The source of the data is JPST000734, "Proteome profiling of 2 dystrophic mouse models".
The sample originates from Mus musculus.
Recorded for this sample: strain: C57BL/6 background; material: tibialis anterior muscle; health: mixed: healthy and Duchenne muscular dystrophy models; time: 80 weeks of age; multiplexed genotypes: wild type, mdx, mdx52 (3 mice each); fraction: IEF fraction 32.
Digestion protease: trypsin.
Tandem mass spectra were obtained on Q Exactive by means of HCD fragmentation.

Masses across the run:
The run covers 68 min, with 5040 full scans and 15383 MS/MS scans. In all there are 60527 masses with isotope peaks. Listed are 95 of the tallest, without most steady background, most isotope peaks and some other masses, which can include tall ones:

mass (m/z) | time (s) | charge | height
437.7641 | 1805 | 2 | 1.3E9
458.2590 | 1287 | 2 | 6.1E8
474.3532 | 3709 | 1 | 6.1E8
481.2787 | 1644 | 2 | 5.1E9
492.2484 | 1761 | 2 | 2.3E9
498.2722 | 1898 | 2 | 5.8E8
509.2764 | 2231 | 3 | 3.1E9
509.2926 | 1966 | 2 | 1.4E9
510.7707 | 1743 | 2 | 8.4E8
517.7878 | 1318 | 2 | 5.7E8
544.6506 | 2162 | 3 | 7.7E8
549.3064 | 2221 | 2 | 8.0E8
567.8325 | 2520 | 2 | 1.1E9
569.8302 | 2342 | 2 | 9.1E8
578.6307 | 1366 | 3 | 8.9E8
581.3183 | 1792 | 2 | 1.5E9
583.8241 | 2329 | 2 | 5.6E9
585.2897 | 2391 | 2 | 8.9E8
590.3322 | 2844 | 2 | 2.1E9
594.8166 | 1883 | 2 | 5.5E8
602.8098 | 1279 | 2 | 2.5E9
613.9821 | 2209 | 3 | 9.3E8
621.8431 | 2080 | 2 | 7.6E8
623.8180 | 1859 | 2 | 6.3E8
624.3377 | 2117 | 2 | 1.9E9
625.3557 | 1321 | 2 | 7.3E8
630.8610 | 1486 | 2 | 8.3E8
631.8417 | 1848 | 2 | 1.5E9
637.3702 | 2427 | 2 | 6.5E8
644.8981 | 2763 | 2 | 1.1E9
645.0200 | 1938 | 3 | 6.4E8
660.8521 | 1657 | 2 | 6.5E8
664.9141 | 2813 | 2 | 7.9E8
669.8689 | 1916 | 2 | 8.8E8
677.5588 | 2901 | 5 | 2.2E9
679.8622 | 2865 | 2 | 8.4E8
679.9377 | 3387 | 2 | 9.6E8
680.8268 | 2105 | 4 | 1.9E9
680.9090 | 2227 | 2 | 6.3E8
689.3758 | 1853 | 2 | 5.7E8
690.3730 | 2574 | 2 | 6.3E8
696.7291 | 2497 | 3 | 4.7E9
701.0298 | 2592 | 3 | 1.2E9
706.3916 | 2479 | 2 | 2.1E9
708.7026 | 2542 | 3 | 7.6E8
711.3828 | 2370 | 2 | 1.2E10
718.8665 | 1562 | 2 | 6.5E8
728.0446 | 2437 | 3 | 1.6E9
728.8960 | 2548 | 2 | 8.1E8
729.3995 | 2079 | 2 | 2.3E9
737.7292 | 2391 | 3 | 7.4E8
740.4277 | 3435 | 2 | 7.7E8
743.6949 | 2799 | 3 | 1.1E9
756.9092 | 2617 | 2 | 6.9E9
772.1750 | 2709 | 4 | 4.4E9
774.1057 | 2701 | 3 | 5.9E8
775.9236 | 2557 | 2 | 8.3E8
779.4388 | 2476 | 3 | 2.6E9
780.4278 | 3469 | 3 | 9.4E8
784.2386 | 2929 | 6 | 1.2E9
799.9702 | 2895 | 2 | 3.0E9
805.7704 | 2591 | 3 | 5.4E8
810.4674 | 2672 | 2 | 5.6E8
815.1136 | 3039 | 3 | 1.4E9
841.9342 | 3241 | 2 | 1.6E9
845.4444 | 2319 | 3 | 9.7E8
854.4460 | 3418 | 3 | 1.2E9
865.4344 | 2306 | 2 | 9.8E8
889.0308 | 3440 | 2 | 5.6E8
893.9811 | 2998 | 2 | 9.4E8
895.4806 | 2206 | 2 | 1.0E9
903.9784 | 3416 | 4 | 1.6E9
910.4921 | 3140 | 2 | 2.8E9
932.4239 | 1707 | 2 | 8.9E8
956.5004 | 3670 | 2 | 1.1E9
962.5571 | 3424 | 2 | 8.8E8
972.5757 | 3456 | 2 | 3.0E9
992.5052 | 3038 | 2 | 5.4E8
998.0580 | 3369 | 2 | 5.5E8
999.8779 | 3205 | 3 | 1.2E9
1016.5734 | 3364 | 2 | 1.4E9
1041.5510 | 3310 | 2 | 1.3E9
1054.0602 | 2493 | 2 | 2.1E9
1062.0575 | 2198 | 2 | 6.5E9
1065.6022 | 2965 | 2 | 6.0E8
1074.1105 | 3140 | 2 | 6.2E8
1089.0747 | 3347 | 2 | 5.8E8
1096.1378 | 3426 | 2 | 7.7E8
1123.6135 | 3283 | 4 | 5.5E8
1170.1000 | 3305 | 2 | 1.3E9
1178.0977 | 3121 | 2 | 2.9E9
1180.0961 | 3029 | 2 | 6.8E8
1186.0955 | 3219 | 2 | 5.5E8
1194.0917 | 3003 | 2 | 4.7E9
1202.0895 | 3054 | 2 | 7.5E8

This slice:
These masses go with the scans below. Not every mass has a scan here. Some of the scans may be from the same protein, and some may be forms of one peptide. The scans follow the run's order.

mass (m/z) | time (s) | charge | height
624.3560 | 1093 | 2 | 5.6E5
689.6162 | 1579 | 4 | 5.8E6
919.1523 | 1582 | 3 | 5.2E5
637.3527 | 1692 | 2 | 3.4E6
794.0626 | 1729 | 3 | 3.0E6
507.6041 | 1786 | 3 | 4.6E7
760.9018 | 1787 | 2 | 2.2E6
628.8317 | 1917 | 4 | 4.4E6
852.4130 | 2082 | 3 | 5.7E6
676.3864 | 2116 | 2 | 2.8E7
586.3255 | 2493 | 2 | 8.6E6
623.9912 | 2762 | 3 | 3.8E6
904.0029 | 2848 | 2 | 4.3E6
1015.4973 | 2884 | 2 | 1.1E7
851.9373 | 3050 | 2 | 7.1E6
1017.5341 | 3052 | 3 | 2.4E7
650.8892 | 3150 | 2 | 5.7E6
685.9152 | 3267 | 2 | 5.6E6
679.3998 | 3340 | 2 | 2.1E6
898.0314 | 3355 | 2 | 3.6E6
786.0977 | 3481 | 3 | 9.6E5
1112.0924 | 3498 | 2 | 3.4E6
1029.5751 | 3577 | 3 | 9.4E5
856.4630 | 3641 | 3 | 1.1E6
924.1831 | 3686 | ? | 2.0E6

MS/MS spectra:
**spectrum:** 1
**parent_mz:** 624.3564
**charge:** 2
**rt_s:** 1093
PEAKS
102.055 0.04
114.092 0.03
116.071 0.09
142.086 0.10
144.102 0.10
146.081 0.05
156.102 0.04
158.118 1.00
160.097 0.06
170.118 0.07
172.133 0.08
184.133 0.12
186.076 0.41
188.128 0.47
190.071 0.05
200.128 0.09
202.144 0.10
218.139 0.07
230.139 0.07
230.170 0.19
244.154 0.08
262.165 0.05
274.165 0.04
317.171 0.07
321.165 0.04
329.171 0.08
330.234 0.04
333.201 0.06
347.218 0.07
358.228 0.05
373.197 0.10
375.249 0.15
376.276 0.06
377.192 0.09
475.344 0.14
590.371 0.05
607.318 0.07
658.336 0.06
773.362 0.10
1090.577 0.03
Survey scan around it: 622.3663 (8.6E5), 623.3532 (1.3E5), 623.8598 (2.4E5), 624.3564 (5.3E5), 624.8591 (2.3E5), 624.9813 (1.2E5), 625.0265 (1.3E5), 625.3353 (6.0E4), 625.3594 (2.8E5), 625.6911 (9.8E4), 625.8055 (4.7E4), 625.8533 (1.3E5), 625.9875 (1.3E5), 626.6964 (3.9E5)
Proposed peptide: (+229.16)-QNADDVK(+229.16)
Match confidence: strong, 90%
Source protein: Laminin subunit beta-1 (Lamb1, P02469)
Peak annotations: 230.170 is whole tag, 330.234 is a(1)+, 358.228 is b(1)+, 376.276 is y(1)+, 475.344 is y(2)+, 590.371 is y(3)+, 658.336 is b(4)+, 773.362 is b(5)+

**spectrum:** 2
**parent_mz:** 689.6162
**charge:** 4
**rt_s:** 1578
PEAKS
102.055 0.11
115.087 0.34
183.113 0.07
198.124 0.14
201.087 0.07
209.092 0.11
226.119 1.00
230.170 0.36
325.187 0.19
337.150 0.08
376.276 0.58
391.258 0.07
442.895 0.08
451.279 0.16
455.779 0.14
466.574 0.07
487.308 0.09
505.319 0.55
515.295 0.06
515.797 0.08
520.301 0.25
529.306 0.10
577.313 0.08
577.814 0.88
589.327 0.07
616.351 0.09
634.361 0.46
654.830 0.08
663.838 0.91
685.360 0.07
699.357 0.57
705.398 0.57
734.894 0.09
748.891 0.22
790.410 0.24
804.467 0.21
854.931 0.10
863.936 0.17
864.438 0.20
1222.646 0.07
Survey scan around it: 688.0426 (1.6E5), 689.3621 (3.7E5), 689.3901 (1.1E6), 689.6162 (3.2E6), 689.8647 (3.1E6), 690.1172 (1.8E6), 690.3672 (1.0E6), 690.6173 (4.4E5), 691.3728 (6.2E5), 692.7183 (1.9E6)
Proposed peptide: (+229.16)-K(+229.16)GHEEN(+0.98)GDAVTEPQVAEEK(+229.16)
Match confidence: very strong, 99%
Source protein: ATP-binding cassette sub-family F member 2 (Abcf2, Q99LE6)
Peak annotations: 102.055 is Imm-E, 198.124 is int PQ-CO, 201.087 is int AE, 226.119 is int PQ, 230.170 is whole tag, 325.187 is int PQV, 376.276 is y(1)+, 391.258 is b(3)++, 442.895 is b(8)+++, 455.779 is b(4)++, 466.574 is b(9)+++, 487.308 is y(2)-H2O+, 505.319 is y(2)+, 515.295 is y(7)++, 515.797 is y(7)++ isotope, 520.301 is b(5)++, 577.814 is b(6)++, 616.351 is y(3)-H2O+, 634.361 is y(3)+, 654.830 is b(8)-H2O++, 663.838 is b(8)++, 685.360 is precursor-NH3++++, 699.357 is b(9)++, 705.398 is y(4)+, 748.891 is b(10)++, 790.410 is b(11)-H2O++, 804.467 is y(5)+, 854.931 is b(12)-H2O++, 863.936 is b(12)++, 864.438 is b(12)++ isotope

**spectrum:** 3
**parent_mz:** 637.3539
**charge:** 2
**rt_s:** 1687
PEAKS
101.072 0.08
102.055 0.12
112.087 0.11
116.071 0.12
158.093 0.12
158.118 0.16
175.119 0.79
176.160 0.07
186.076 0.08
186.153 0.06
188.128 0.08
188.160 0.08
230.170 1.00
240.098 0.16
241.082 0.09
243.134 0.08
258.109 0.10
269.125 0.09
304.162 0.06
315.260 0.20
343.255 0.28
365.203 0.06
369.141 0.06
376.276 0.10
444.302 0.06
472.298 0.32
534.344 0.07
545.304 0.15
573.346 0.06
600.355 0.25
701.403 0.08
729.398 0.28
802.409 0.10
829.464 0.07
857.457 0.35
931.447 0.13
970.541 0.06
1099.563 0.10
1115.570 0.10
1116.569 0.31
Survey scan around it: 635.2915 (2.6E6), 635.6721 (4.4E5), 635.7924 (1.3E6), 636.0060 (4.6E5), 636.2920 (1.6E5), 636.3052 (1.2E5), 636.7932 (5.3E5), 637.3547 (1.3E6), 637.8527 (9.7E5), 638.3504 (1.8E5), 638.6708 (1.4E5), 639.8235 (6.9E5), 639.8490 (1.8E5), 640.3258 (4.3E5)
Proposed peptide: (+229.16)-LEQEQLER
Match confidence: very strong, 99%
Source protein: Protein enabled homolog (Enah, Q03173)
Peak annotations: 101.072 is Imm-Q, 102.055 is Imm-E, 112.087 is Imm-R-NH3, 158.093 is y(1)-NH3+, 175.119 is y(1)+, 230.170 is whole tag, 240.098 is int EQ-H2O, 243.134 is int LE, 258.109 is int EQ, 304.162 is y(2)+, 315.260 is a(1)+, 343.255 is b(1)+, 444.302 is a(2)+, 472.298 is b(2)+, 545.304 is y(4)+, 600.355 is b(3)+, 701.403 is a(4)+, 729.398 is b(4)+, 802.409 is y(6)+, 829.464 is a(5)+, 857.457 is b(5)+, 931.447 is y(7)+, 970.541 is b(6)+

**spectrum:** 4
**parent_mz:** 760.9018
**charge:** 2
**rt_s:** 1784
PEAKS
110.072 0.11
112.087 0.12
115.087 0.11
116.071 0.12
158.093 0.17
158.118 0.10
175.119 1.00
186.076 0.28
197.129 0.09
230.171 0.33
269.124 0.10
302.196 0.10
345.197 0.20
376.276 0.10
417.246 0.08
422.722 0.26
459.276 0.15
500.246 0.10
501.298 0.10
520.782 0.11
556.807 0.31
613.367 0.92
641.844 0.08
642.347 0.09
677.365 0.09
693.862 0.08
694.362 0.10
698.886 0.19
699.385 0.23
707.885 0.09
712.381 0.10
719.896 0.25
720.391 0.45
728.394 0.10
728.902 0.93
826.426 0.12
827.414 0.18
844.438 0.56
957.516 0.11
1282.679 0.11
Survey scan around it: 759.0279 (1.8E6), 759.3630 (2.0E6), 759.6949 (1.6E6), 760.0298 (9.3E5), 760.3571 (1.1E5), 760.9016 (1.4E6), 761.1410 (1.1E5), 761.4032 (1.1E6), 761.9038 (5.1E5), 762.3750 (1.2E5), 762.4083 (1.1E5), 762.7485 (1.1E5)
Proposed peptide: (+229.16)-DRVEDLM(+15.99)LER
Match confidence: very strong, 99%
Source protein: Laminin subunit beta-1 (Lamb1, P02469)
Peak annotations: 112.087 is Imm-R-NH3, 158.093 is y(1)-NH3+, 175.119 is y(1)+, 230.171 is whole tag, 345.197 is b(1)+, 417.246 is y(3)+, 422.722 is b(5)++, 500.246 is int RVED, 501.298 is b(2)+, 613.367 is y(5)-CH4SO+, 677.365 is y(5)+, 712.381 is b(4)-NH3+, 728.394 is y(6)-CH4SO+, 728.902 is precursor-CH4SO++, 826.426 is b(5)-H2O+, 827.414 is b(5)-NH3+, 844.438 is b(5)+, 957.516 is b(6)+, 1282.679 is b(9)-CH4SO+

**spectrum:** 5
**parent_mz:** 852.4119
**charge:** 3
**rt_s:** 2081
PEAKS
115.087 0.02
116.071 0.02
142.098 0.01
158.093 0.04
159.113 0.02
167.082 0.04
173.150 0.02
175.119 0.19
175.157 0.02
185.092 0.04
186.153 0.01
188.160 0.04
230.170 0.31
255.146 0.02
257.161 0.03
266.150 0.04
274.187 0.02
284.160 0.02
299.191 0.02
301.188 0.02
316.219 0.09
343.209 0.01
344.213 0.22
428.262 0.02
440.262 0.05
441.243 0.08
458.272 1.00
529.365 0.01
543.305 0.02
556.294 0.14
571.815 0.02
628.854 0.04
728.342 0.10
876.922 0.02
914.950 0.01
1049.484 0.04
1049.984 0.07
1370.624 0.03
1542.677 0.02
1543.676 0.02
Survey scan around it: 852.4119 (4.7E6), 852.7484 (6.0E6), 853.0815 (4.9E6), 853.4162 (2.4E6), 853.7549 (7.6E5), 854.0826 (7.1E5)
Proposed peptide: (+229.16)-NPDGDK(+229.16)GPW(+31.99)C(+57.02)YTTDPSVR
Match confidence: very weak, 35%
Next best: something else (moderate, 65%)
Source protein: Plasminogen (Plg, P20918), if the peptide is right
Peak annotations: 158.093 is y(1)-NH3+, 167.082 is int PS-H2O, 175.119 is y(1)+, 185.092 is int PS, 230.170 is whole tag, 257.161 is y(2)-NH3+, 266.150 is int PSV-H2O, 274.187 is y(2)+, 284.160 is int PSV, 316.219 is a(1)+, 343.209 is y(3)-H2O+, 344.213 is b(1)+, 440.262 is y(4)-H2O+, 441.243 is y(4)-NH3+, 458.272 is y(4)+, 543.305 is b(6)++, 556.294 is b(3)+, 571.815 is b(7)++, 728.342 is b(5)+, 1049.484 is b(14)++, 1049.984 is b(14)++ isotope

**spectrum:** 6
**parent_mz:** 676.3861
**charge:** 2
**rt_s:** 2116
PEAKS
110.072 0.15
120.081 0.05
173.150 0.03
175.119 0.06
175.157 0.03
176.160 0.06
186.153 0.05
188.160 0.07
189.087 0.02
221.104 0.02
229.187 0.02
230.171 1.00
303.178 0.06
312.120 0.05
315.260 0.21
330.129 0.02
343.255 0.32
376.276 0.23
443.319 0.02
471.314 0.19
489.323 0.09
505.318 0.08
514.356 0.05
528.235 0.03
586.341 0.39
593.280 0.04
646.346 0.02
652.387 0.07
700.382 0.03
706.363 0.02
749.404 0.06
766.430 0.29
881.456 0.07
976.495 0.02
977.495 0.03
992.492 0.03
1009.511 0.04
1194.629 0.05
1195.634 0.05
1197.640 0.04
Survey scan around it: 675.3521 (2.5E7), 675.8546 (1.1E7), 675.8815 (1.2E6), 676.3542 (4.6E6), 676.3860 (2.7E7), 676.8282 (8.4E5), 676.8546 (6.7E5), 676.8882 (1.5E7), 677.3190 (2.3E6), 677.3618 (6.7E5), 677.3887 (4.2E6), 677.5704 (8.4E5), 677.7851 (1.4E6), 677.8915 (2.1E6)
Proposed peptide: (+229.16)-IQN(+0.98)NFEK(+229.16)
Match confidence: very strong, 99%
Source protein: Glycogen debranching enzyme (Agl, F8VPN4)
Peak annotations: 120.081 is Imm-F, 230.171 is whole tag, 315.260 is a(1)+, 343.255 is b(1)+, 376.276 is y(1)+, 443.319 is a(2)+, 471.314 is b(2)+, 505.318 is y(2)+, 586.341 is b(3)+, 652.387 is y(3)+, 700.382 is b(4)+, 749.404 is y(4)-NH3+, 766.430 is y(4)+, 881.456 is y(5)+, 976.495 is b(6)+, 992.492 is y(6)-NH3+, 1009.511 is y(6)+

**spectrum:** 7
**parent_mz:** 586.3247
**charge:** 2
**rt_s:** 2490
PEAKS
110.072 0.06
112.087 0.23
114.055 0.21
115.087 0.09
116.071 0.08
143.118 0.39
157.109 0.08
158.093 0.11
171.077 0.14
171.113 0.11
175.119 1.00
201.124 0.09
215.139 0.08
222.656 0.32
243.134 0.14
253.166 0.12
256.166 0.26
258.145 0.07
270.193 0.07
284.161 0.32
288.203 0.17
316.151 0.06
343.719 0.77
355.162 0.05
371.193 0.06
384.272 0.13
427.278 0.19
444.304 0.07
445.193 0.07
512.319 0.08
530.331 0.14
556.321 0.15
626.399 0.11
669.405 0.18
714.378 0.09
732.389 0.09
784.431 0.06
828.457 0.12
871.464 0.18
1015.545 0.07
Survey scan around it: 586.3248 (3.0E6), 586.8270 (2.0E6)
Proposed peptide: (+42.01)-AGLSDLELRR
Match confidence: very strong, 99%
Source protein: LEM domain-containing protein 2 (Lemd2, Q6DVA0)
Peak annotations: 112.087 is Imm-R-NH3, 114.055 is b(1)+, 143.118 is int GL-CO, 157.109 is y(1)-H2O+, 158.093 is y(1)-NH3+, 171.077 is b(2)+, 171.113 is int GL, 175.119 is y(1)+, 201.124 is int LS, 215.139 is int LE-CO, 243.134 is int LE, 256.166 is a(3)+, 258.145 is int GLS, 270.193 is int LR, 284.161 is b(3)+, 316.151 is int LSD, 343.719 is y(5)++, 371.193 is b(4)+, 427.278 is y(3)-NH3+, 444.304 is y(3)+, 445.193 is int SDLE, 512.319 is int LELR, 556.321 is y(4)-NH3+, 669.405 is y(5)-NH3+, 784.431 is y(6)-NH3+, 871.464 is y(7)-NH3+

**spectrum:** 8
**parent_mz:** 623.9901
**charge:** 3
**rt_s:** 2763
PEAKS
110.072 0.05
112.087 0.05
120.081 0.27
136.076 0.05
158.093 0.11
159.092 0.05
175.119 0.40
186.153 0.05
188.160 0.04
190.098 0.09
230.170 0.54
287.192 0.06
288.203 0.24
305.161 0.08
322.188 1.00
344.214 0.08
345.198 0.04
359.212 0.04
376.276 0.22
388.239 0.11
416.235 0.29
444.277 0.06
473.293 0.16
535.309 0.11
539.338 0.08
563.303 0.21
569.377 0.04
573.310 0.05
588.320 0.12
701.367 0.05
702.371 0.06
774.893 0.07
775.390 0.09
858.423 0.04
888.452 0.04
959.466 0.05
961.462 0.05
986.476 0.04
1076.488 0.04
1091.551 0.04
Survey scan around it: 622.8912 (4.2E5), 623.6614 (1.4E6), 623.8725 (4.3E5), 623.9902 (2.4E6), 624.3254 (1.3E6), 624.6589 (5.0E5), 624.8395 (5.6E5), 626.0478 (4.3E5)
Proposed peptide: (+229.16)-GEFPWDDK(+229.16)DFR
Match confidence: very strong, 99%
Source protein: Mitochondrial inner membrane m-AAA protease component AFG3L1 (Afg3l1, Q920A7)
Peak annotations: 112.087 is Imm-R-NH3, 120.081 is Imm-F, 158.093 is y(1)-NH3+, 159.092 is Imm-W, 175.119 is y(1)+, 230.170 is whole tag, 287.192 is b(1)+, 305.161 is y(2)-NH3+, 322.188 is y(2)+, 388.239 is a(2)+, 416.235 is b(2)+, 473.293 is int DK(+229.16), 535.309 is a(3)+, 563.303 is b(3)+, 588.320 is int DDK(+229.16), 774.893 is b(9)++, 775.390 is b(9)++ isotope, 961.462 is b(6)+, 986.476 is int PWDDK(+229.16)D, 1076.488 is b(7)+

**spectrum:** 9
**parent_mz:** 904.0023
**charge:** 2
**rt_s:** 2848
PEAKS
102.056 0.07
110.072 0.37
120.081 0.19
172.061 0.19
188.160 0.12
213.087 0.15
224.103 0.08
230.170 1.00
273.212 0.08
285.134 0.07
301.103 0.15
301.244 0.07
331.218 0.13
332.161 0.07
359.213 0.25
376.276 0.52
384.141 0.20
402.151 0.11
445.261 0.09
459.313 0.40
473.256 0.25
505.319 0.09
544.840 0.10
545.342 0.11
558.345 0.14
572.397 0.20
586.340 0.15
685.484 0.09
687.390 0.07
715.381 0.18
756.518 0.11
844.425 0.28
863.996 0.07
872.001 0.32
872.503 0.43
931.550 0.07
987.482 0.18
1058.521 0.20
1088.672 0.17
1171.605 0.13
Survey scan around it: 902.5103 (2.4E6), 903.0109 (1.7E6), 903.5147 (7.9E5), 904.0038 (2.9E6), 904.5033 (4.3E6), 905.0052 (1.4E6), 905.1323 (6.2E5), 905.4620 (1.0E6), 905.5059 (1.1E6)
Proposed peptide: (+229.16)-ENLEEE(+14.02)AIIM(+15.99)K(+229.16)
Match confidence: moderate, 75%
Next best: (+229.16)-ENLEE(+14.02)EAIIM(+15.99)K(+229.16) (very weak, 15%)
Source protein: NADH dehydrogenase [ubiquinone] 1 alpha subcomplex subunit 13 (Ndufa13, Q9ERS2)
Peak annotations (first sequence): 102.056 is Imm-E, 230.170 is whole tag, 331.218 is a(1)+, 359.213 is b(1)+, 376.276 is y(1)+, 384.141 is int EEE(+14.02)-H2O, 402.151 is int EEE(+14.02), 445.261 is a(2)+, 459.313 is y(2)-CH4SO+, 473.256 is b(2)+, 558.345 is a(3)+, 572.397 is y(3)-CH4SO+, 586.340 is b(3)+, 685.484 is y(4)-CH4SO+, 687.390 is a(4)+, 715.381 is b(4)+, 756.518 is y(5)-CH4SO+, 844.425 is b(5)+, 872.001 is precursor-CH4SO++, 872.503 is precursor-CH4SO++ isotope, 987.482 is b(6)+, 1058.521 is b(7)+, 1171.605 is b(8)+

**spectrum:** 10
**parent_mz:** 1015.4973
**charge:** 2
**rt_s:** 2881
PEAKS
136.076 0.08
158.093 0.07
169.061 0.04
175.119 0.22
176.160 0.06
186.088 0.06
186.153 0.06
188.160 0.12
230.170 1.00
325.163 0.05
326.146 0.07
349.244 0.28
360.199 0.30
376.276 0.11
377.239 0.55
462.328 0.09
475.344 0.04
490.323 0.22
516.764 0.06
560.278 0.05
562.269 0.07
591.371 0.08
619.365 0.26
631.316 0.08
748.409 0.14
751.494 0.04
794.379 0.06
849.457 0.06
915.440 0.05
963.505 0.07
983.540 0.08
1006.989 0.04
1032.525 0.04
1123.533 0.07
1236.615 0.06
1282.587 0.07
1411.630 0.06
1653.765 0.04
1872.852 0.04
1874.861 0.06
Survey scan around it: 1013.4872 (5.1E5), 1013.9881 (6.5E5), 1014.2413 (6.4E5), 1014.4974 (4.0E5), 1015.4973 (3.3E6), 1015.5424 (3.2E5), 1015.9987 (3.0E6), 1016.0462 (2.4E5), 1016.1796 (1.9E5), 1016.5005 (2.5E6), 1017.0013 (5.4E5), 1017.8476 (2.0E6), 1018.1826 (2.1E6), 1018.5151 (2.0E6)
Proposed peptide: (+229.16)-FLEETNC(+57.02)LYAAEGQR
Match confidence: very strong, 99%
Source protein: Cullin-4A (Cul4a, Q3TCH7)
Peak annotations: 136.076 is Imm-Y, 158.093 is y(1)-NH3+, 175.119 is y(1)+, 186.088 is int GQ, 230.170 is whole tag, 349.244 is a(1)+, 360.199 is y(3)+, 377.239 is b(1)+, 462.328 is a(2)+, 490.323 is b(2)+, 560.278 is y(5)+, 591.371 is a(3)+, 619.365 is b(3)+, 631.316 is y(6)+, 748.409 is b(4)+, 794.379 is y(7)+, 849.457 is b(5)+, 963.505 is b(6)+, 1006.989 is precursor-NH3++, 1123.533 is b(7)+, 1236.615 is b(8)+, 1282.587 is y(11)+, 1411.630 is y(12)+, 1653.765 is y(14)+

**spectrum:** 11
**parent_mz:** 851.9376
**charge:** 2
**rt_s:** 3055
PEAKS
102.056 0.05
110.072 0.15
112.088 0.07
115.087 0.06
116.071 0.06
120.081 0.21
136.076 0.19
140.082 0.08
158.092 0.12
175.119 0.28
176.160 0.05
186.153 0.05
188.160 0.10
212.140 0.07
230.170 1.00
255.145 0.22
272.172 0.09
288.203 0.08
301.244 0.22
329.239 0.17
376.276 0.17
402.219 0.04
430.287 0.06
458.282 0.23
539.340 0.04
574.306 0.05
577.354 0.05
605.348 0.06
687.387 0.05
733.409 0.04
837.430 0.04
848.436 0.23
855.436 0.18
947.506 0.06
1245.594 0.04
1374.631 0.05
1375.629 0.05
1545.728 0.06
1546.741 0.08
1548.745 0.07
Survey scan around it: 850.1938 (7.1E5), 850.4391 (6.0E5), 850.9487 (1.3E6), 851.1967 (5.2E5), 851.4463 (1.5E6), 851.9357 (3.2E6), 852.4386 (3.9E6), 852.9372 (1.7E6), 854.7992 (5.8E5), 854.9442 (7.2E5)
Proposed peptide: (+229.16)-VEFQDVSFSYPR
Match confidence: very strong, 99%
Source protein: Antigen peptide transporter 2 (Tap2, P36371)
Peak annotations: 102.056 is Imm-E, 112.088 is Imm-R-NH3, 120.081 is Imm-F, 136.076 is Imm-Y, 158.092 is y(1)-NH3+, 175.119 is y(1)+, 230.170 is whole tag, 255.145 is y(2)-NH3+, 272.172 is y(2)+, 301.244 is a(1)+, 329.239 is b(1)+, 430.287 is a(2)+, 458.282 is b(2)+, 577.354 is a(3)+, 605.348 is b(3)+, 733.409 is b(4)+, 837.430 is y(7)-H2O+, 848.436 is b(5)+, 855.436 is y(7)+, 947.506 is b(6)+, 1245.594 is y(10)+, 1374.631 is y(11)+, 1375.629 is y(11)+ isotope

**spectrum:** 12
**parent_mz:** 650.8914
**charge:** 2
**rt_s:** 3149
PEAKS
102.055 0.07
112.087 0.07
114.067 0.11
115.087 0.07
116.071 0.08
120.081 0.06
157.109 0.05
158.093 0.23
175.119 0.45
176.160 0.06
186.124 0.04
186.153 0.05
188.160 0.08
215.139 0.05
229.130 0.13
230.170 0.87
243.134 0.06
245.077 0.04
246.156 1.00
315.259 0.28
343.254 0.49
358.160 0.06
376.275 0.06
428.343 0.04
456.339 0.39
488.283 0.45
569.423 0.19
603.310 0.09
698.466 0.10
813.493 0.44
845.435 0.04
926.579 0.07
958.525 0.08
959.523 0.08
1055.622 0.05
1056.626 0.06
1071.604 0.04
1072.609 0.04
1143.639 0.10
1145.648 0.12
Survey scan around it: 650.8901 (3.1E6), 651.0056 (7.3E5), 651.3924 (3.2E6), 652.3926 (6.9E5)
Proposed peptide: (+229.16)-LLIEDLEAR
Match confidence: very strong, 99%
Source protein: NADH dehydrogenase [ubiquinone] 1 alpha subcomplex subunit 13 (Ndufa13, Q9ERS2)
Peak annotations: 102.055 is Imm-E, 112.087 is Imm-R-NH3, 157.109 is y(1)-H2O+, 158.093 is y(1)-NH3+, 175.119 is y(1)+, 215.139 is int IE-CO, 229.130 is y(2)-NH3+, 230.170 is whole tag, 243.134 is int IE, 245.077 is int ED, 246.156 is y(2)+, 315.259 is a(1)+, 343.254 is b(1)+, 358.160 is int IED, 428.343 is a(2)+, 456.339 is b(2)+, 488.283 is y(4)+, 569.423 is b(3)+, 603.310 is y(5)+, 698.466 is b(4)+, 813.493 is b(5)+, 845.435 is y(7)+, 926.579 is b(6)+, 958.525 is y(8)+, 959.523 is y(8)+ isotope, 1055.622 is b(7)+, 1056.626 is b(7)+ isotope

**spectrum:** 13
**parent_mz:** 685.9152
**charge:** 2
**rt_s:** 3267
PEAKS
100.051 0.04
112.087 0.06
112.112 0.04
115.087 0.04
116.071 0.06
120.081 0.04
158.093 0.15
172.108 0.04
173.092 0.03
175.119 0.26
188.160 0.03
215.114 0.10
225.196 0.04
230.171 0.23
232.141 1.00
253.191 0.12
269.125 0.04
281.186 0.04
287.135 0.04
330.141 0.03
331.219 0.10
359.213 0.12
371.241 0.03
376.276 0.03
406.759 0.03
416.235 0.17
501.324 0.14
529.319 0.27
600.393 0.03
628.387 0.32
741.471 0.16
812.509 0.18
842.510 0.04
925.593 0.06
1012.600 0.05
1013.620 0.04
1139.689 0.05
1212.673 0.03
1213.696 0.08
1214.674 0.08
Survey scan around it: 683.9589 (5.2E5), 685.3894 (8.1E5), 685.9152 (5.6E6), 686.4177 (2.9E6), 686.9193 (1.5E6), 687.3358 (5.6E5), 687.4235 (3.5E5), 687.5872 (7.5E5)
Proposed peptide: (+229.16)-EGIVIALVDGR
Match confidence: very strong, 99%
Source protein: Prolyl endopeptidase FAP (Fap, P97321)
Peak annotations: 112.087 is Imm-R-NH3, 158.093 is y(1)-NH3+, 175.119 is y(1)+, 215.114 is y(2)-NH3+, 230.171 is whole tag, 232.141 is y(2)+, 330.141 is y(3)-NH3+, 331.219 is a(1)+, 359.213 is b(1)+, 416.235 is b(2)+, 501.324 is a(3)+, 529.319 is b(3)+, 600.393 is a(4)+, 628.387 is b(4)+, 741.471 is b(5)+, 812.509 is b(6)+, 842.510 is y(8)+, 925.593 is b(7)+, 1139.689 is b(9)+

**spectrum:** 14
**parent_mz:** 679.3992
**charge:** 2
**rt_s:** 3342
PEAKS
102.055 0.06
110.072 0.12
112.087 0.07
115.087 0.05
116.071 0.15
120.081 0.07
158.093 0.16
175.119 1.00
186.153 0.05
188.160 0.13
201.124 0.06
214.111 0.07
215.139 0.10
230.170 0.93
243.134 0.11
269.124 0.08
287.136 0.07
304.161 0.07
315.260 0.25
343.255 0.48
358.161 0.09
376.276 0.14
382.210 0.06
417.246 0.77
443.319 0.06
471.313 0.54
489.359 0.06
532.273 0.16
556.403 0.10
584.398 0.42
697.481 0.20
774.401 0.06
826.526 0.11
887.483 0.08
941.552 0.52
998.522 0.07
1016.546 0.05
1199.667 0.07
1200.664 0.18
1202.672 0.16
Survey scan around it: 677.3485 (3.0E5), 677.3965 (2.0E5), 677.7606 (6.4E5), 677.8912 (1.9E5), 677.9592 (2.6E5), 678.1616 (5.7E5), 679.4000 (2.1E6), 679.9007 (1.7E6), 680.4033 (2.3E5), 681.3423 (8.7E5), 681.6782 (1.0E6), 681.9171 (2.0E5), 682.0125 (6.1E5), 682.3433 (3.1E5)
Proposed peptide: (+229.16)-LQLLEDLER
Match confidence: very strong, 99%
Source protein: Laminin subunit beta-1 (Lamb1, P02469)
Peak annotations: 102.055 is Imm-E, 112.087 is Imm-R-NH3, 158.093 is y(1)-NH3+, 175.119 is y(1)+, 215.139 is int LE-CO, 230.170 is whole tag, 243.134 is int LE, 287.136 is y(2)-NH3+, 304.161 is y(2)+, 315.260 is a(1)+, 343.255 is b(1)+, 358.161 is int LED, 417.246 is y(3)+, 443.319 is a(2)+, 471.313 is b(2)+, 532.273 is y(4)+, 556.403 is a(3)+, 584.398 is b(3)+, 697.481 is b(4)+, 774.401 is y(6)+, 826.526 is b(5)+, 887.483 is y(7)+, 941.552 is b(6)+, 998.522 is y(8)-NH3+

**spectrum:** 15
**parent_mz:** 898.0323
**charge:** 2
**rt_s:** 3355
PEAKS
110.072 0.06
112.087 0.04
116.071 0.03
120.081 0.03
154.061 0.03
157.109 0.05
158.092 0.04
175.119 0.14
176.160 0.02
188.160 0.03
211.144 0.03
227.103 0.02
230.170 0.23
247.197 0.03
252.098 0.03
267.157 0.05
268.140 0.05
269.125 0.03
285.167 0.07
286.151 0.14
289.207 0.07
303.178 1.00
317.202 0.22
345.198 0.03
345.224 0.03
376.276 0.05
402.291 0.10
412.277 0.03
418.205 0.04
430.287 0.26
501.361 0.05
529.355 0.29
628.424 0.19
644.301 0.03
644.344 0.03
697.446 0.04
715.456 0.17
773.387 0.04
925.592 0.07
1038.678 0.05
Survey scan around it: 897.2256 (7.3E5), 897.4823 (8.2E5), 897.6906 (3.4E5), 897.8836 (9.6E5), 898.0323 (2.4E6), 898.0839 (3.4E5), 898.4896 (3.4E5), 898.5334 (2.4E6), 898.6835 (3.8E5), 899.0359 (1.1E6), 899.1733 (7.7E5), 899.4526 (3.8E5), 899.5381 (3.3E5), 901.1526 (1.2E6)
Proposed peptide: (+229.16)-SIVVSPILIPEN(+0.98)QR
Match confidence: very strong, 99%
Source protein: Cadherin-13 (Cdh13, Q9WTR5)
Peak annotations: 112.087 is Imm-R-NH3, 157.109 is y(1)-H2O+, 158.092 is y(1)-NH3+, 175.119 is y(1)+, 211.144 is int PI, 227.103 is int PE, 230.170 is whole tag, 285.167 is y(2)-H2O+, 286.151 is y(2)-NH3+, 289.207 is a(1)+, 303.178 is y(2)+, 317.202 is b(1)+, 402.291 is a(2)+, 412.277 is b(2)-H2O+, 418.205 is y(3)+, 430.287 is b(2)+, 501.361 is a(3)+, 529.355 is b(3)+, 628.424 is b(4)+, 644.301 is y(5)+, 697.446 is b(5)-H2O+, 715.456 is b(5)+, 925.592 is b(7)+, 1038.678 is b(8)+

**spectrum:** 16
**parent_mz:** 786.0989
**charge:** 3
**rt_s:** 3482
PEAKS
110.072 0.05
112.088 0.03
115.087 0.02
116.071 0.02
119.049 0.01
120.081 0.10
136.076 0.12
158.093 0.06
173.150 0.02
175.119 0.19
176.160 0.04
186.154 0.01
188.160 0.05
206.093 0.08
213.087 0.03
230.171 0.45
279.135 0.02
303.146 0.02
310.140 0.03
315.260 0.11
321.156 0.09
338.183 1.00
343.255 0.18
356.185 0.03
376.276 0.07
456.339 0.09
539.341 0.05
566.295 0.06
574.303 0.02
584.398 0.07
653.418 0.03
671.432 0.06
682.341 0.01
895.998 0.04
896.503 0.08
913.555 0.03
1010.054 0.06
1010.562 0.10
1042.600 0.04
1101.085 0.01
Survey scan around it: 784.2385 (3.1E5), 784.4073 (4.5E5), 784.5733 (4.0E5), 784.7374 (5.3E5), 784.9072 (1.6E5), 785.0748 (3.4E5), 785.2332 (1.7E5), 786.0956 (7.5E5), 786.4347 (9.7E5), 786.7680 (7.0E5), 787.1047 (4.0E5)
Proposed peptide: (+229.16)-LLQSLEEFK(+229.16)EDIDYR
Match confidence: very strong, 99%
Source protein: Transcription elongation factor A protein-like 7 (Tceal7, A3KGA4)
Peak annotations: 112.088 is Imm-R-NH3, 120.081 is Imm-F, 136.076 is Imm-Y, 158.093 is y(1)-NH3+, 175.119 is y(1)+, 230.171 is whole tag, 315.260 is a(1)+, 321.156 is y(2)-NH3+, 338.183 is y(2)+, 343.255 is b(1)+, 456.339 is b(2)+, 566.295 is y(4)+, 584.398 is b(3)+, 653.418 is b(4)-H2O+, 671.432 is b(4)+, 895.998 is b(11)++, 896.503 is b(11)++ isotope, 913.555 is b(6)+, 1010.054 is b(13)++, 1010.562 is b(13)++ isotope, 1042.600 is b(7)+

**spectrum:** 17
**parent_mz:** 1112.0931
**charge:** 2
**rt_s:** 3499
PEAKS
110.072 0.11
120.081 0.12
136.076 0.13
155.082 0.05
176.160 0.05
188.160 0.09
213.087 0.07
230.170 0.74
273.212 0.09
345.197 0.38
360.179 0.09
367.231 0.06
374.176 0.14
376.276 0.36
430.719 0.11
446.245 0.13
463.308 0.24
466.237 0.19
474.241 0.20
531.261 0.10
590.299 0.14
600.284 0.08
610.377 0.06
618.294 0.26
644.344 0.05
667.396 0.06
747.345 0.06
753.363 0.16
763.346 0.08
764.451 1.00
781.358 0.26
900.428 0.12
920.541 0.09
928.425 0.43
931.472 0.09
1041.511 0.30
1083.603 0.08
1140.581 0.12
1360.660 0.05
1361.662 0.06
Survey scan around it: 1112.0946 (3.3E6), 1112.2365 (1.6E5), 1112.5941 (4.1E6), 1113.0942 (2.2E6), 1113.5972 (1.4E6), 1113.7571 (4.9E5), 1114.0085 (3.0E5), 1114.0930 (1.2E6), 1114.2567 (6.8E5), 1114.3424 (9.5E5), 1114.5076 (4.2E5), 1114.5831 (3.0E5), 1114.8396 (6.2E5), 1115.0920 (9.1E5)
Proposed peptide: (+229.16)-DEGSYFLVYGVPGFSK(+229.16)
Match confidence: very strong, 99%
Source protein: Acetylcholinesterase (Ache, P21836)
Peak annotations: 120.081 is Imm-F, 136.076 is Imm-Y, 155.082 is int PG, 230.170 is whole tag, 345.197 is b(1)+, 376.276 is y(1)+, 446.245 is a(2)+, 463.308 is y(2)+, 474.241 is b(2)+, 531.261 is b(3)+, 590.299 is a(4)+, 600.284 is b(4)-H2O+, 610.377 is y(3)+, 618.294 is b(4)+, 667.396 is y(4)+, 753.363 is a(5)+, 763.346 is b(5)-H2O+, 764.451 is y(5)+, 781.358 is b(5)+, 900.428 is a(6)+, 920.541 is y(7)+, 928.425 is b(6)+, 1041.511 is b(7)+, 1083.603 is y(8)+, 1140.581 is b(8)+, 1360.660 is b(10)+, 1361.662 is b(10)+ isotope

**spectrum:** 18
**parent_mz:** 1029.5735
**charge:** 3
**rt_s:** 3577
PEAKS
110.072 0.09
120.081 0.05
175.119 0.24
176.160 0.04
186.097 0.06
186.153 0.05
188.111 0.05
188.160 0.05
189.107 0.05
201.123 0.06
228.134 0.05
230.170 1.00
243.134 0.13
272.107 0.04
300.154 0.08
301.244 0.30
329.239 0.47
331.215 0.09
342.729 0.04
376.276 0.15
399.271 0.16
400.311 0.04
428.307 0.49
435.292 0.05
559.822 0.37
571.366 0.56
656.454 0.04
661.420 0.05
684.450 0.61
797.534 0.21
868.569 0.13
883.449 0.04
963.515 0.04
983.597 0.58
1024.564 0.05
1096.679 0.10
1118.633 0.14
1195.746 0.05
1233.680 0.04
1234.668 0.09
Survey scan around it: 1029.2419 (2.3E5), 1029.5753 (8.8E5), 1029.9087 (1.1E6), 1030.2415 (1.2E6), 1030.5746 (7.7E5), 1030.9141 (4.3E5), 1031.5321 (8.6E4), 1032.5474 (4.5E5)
Proposed peptide: (+229.16)-VVE(+14.02)LLADIVQNSSLEDSQIEK(+229.16)ER
Match confidence: strong, 90%
Source protein: Cytochrome b-c1 complex subunit 1, mitochondrial (Uqcrc1, Q9CZ13)
Peak annotations: 175.119 is y(1)+, 201.123 is int SL, 228.134 is int VQ, 230.170 is whole tag, 243.134 is int VE(+14.02), 300.154 is int LAD, 301.244 is a(1)+, 329.239 is b(1)+, 331.215 is y(3)++, 400.311 is a(2)+, 428.307 is b(2)+, 559.822 is y(7)++, 571.366 is b(3)+, 656.454 is a(4)+, 661.420 is y(3)+, 684.450 is b(4)+, 797.534 is b(5)+, 868.569 is b(6)+, 983.597 is b(7)+, 1096.679 is b(8)+, 1118.633 is y(7)+, 1195.746 is b(9)+

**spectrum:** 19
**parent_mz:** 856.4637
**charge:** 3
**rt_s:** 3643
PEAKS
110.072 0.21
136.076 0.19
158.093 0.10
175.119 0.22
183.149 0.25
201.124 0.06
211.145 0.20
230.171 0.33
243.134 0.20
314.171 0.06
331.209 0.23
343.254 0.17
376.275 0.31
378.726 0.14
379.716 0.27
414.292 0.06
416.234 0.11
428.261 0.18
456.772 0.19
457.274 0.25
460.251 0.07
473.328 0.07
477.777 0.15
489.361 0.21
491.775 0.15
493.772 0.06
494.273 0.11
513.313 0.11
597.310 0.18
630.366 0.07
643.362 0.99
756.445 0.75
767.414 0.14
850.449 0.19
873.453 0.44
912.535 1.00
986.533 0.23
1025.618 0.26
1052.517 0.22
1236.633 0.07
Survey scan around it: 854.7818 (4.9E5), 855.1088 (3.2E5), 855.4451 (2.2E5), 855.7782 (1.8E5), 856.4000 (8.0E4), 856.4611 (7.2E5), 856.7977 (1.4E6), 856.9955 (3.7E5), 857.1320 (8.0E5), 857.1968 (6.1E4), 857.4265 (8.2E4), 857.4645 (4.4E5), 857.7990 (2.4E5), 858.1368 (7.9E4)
Proposed peptide: (+229.16)-LAGGDLVGLLEALSDM(+15.99)GLHEGVR
Match confidence: very strong, 99%
Source protein: Nuclear factor NF-kappa-B p100 subunit (Nfkb2, Q9WTK5)
Peak annotations: 110.072 is Imm-H, 158.093 is y(1)-NH3+, 175.119 is y(1)+, 201.124 is int LS, 230.171 is whole tag, 243.134 is int LE, 314.171 is int LEA, 331.209 is y(3)+, 343.254 is b(1)+, 414.292 is b(2)+, 460.251 is y(4)+, 597.310 is y(5)+, 643.362 is b(5)+, 756.445 is b(6)+, 767.414 is y(7)+, 850.449 is y(8)-CH4SO+, 912.535 is b(8)+, 1025.618 is b(9)+, 1052.517 is y(10)-CH4SO+, 1236.633 is y(12)-CH4SO+

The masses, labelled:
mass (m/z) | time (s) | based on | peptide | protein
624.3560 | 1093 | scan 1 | (+229.16)-QNADDVK(+229.16) | Lamb1
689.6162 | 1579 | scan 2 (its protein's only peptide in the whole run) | (+229.16)-K(+229.16)GHEEN(+0.98)GDAVTEPQVAEEK(+229.16) | Abcf2 (rests on one peptide)
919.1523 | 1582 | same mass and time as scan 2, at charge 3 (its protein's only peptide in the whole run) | (+229.16)-K(+229.16)GHEEN(+0.98)GDAVTEPQVAEEK(+229.16) | Abcf2 (rests on one peptide)
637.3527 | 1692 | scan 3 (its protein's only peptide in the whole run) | (+229.16)-LEQEQLER | Enah (rests on one peptide)
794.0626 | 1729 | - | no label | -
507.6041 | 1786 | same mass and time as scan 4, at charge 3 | (+229.16)-DRVEDLM(+15.99)LER | Lamb1
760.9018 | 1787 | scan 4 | (+229.16)-DRVEDLM(+15.99)LER | Lamb1
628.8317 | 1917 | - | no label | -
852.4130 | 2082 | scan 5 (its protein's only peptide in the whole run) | (+229.16)-NPDGDK(+229.16)GPW(+31.99)C(+57.02)YTTDPSVR (only a guess) | Plg, if the peptide is right (rests on one peptide)
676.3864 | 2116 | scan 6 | (+229.16)-IQN(+0.98)NFEK(+229.16) | Agl
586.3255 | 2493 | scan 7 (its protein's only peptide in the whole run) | (+42.01)-AGLSDLELRR | Lemd2 (rests on one peptide)
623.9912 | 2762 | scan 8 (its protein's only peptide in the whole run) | (+229.16)-GEFPWDDK(+229.16)DFR | Afg3l1 (rests on one peptide)
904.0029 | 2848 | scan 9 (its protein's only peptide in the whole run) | (+229.16)-ENLEEE(+14.02)AIIM(+15.99)K(+229.16) (site uncertain) | Ndufa13 (rests on one peptide)
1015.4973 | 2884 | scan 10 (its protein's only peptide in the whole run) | (+229.16)-FLEETNC(+57.02)LYAAEGQR | Cul4a (rests on one peptide)
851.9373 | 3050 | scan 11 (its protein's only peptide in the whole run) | (+229.16)-VEFQDVSFSYPR | Tap2 (rests on one peptide)
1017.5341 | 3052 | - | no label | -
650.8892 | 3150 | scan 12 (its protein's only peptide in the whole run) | (+229.16)-LLIEDLEAR | Ndufa13 (rests on one peptide)
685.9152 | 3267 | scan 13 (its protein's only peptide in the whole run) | (+229.16)-EGIVIALVDGR | Fap (rests on one peptide)
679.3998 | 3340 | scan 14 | (+229.16)-LQLLEDLER | Lamb1
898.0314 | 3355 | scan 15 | (+229.16)-SIVVSPILIPEN(+0.98)QR | Cdh13
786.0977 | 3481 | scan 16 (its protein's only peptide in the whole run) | (+229.16)-LLQSLEEFK(+229.16)EDIDYR | Tceal7 (rests on one peptide)
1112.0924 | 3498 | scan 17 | (+229.16)-DEGSYFLVYGVPGFSK(+229.16) | Ache
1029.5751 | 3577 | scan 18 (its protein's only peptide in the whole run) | (+229.16)-VVE(+14.02)LLADIVQNSSLEDSQIEK(+229.16)ER | Uqcrc1 (rests on one peptide)
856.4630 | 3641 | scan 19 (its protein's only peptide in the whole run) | (+229.16)-LAGGDLVGLLEALSDM(+15.99)GLHEGVR | Nfkb2 (rests on one peptide)
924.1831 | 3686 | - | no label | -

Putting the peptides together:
- Scans 1, 4 and 14: 3 peptides of Laminin subunit beta-1 (Lamb1, P02469). These scans cover residues 1354-1363, 1681-1687 and 1737-1745 of its 1786 residues.
- Scans 9 and 12: 2 peptides of NADH dehydrogenase [ubiquinone] 1 alpha subcomplex subunit 13 (Ndufa13, Q9ERS2). These scans cover residues 60-68 and 89-99 of its 144 residues.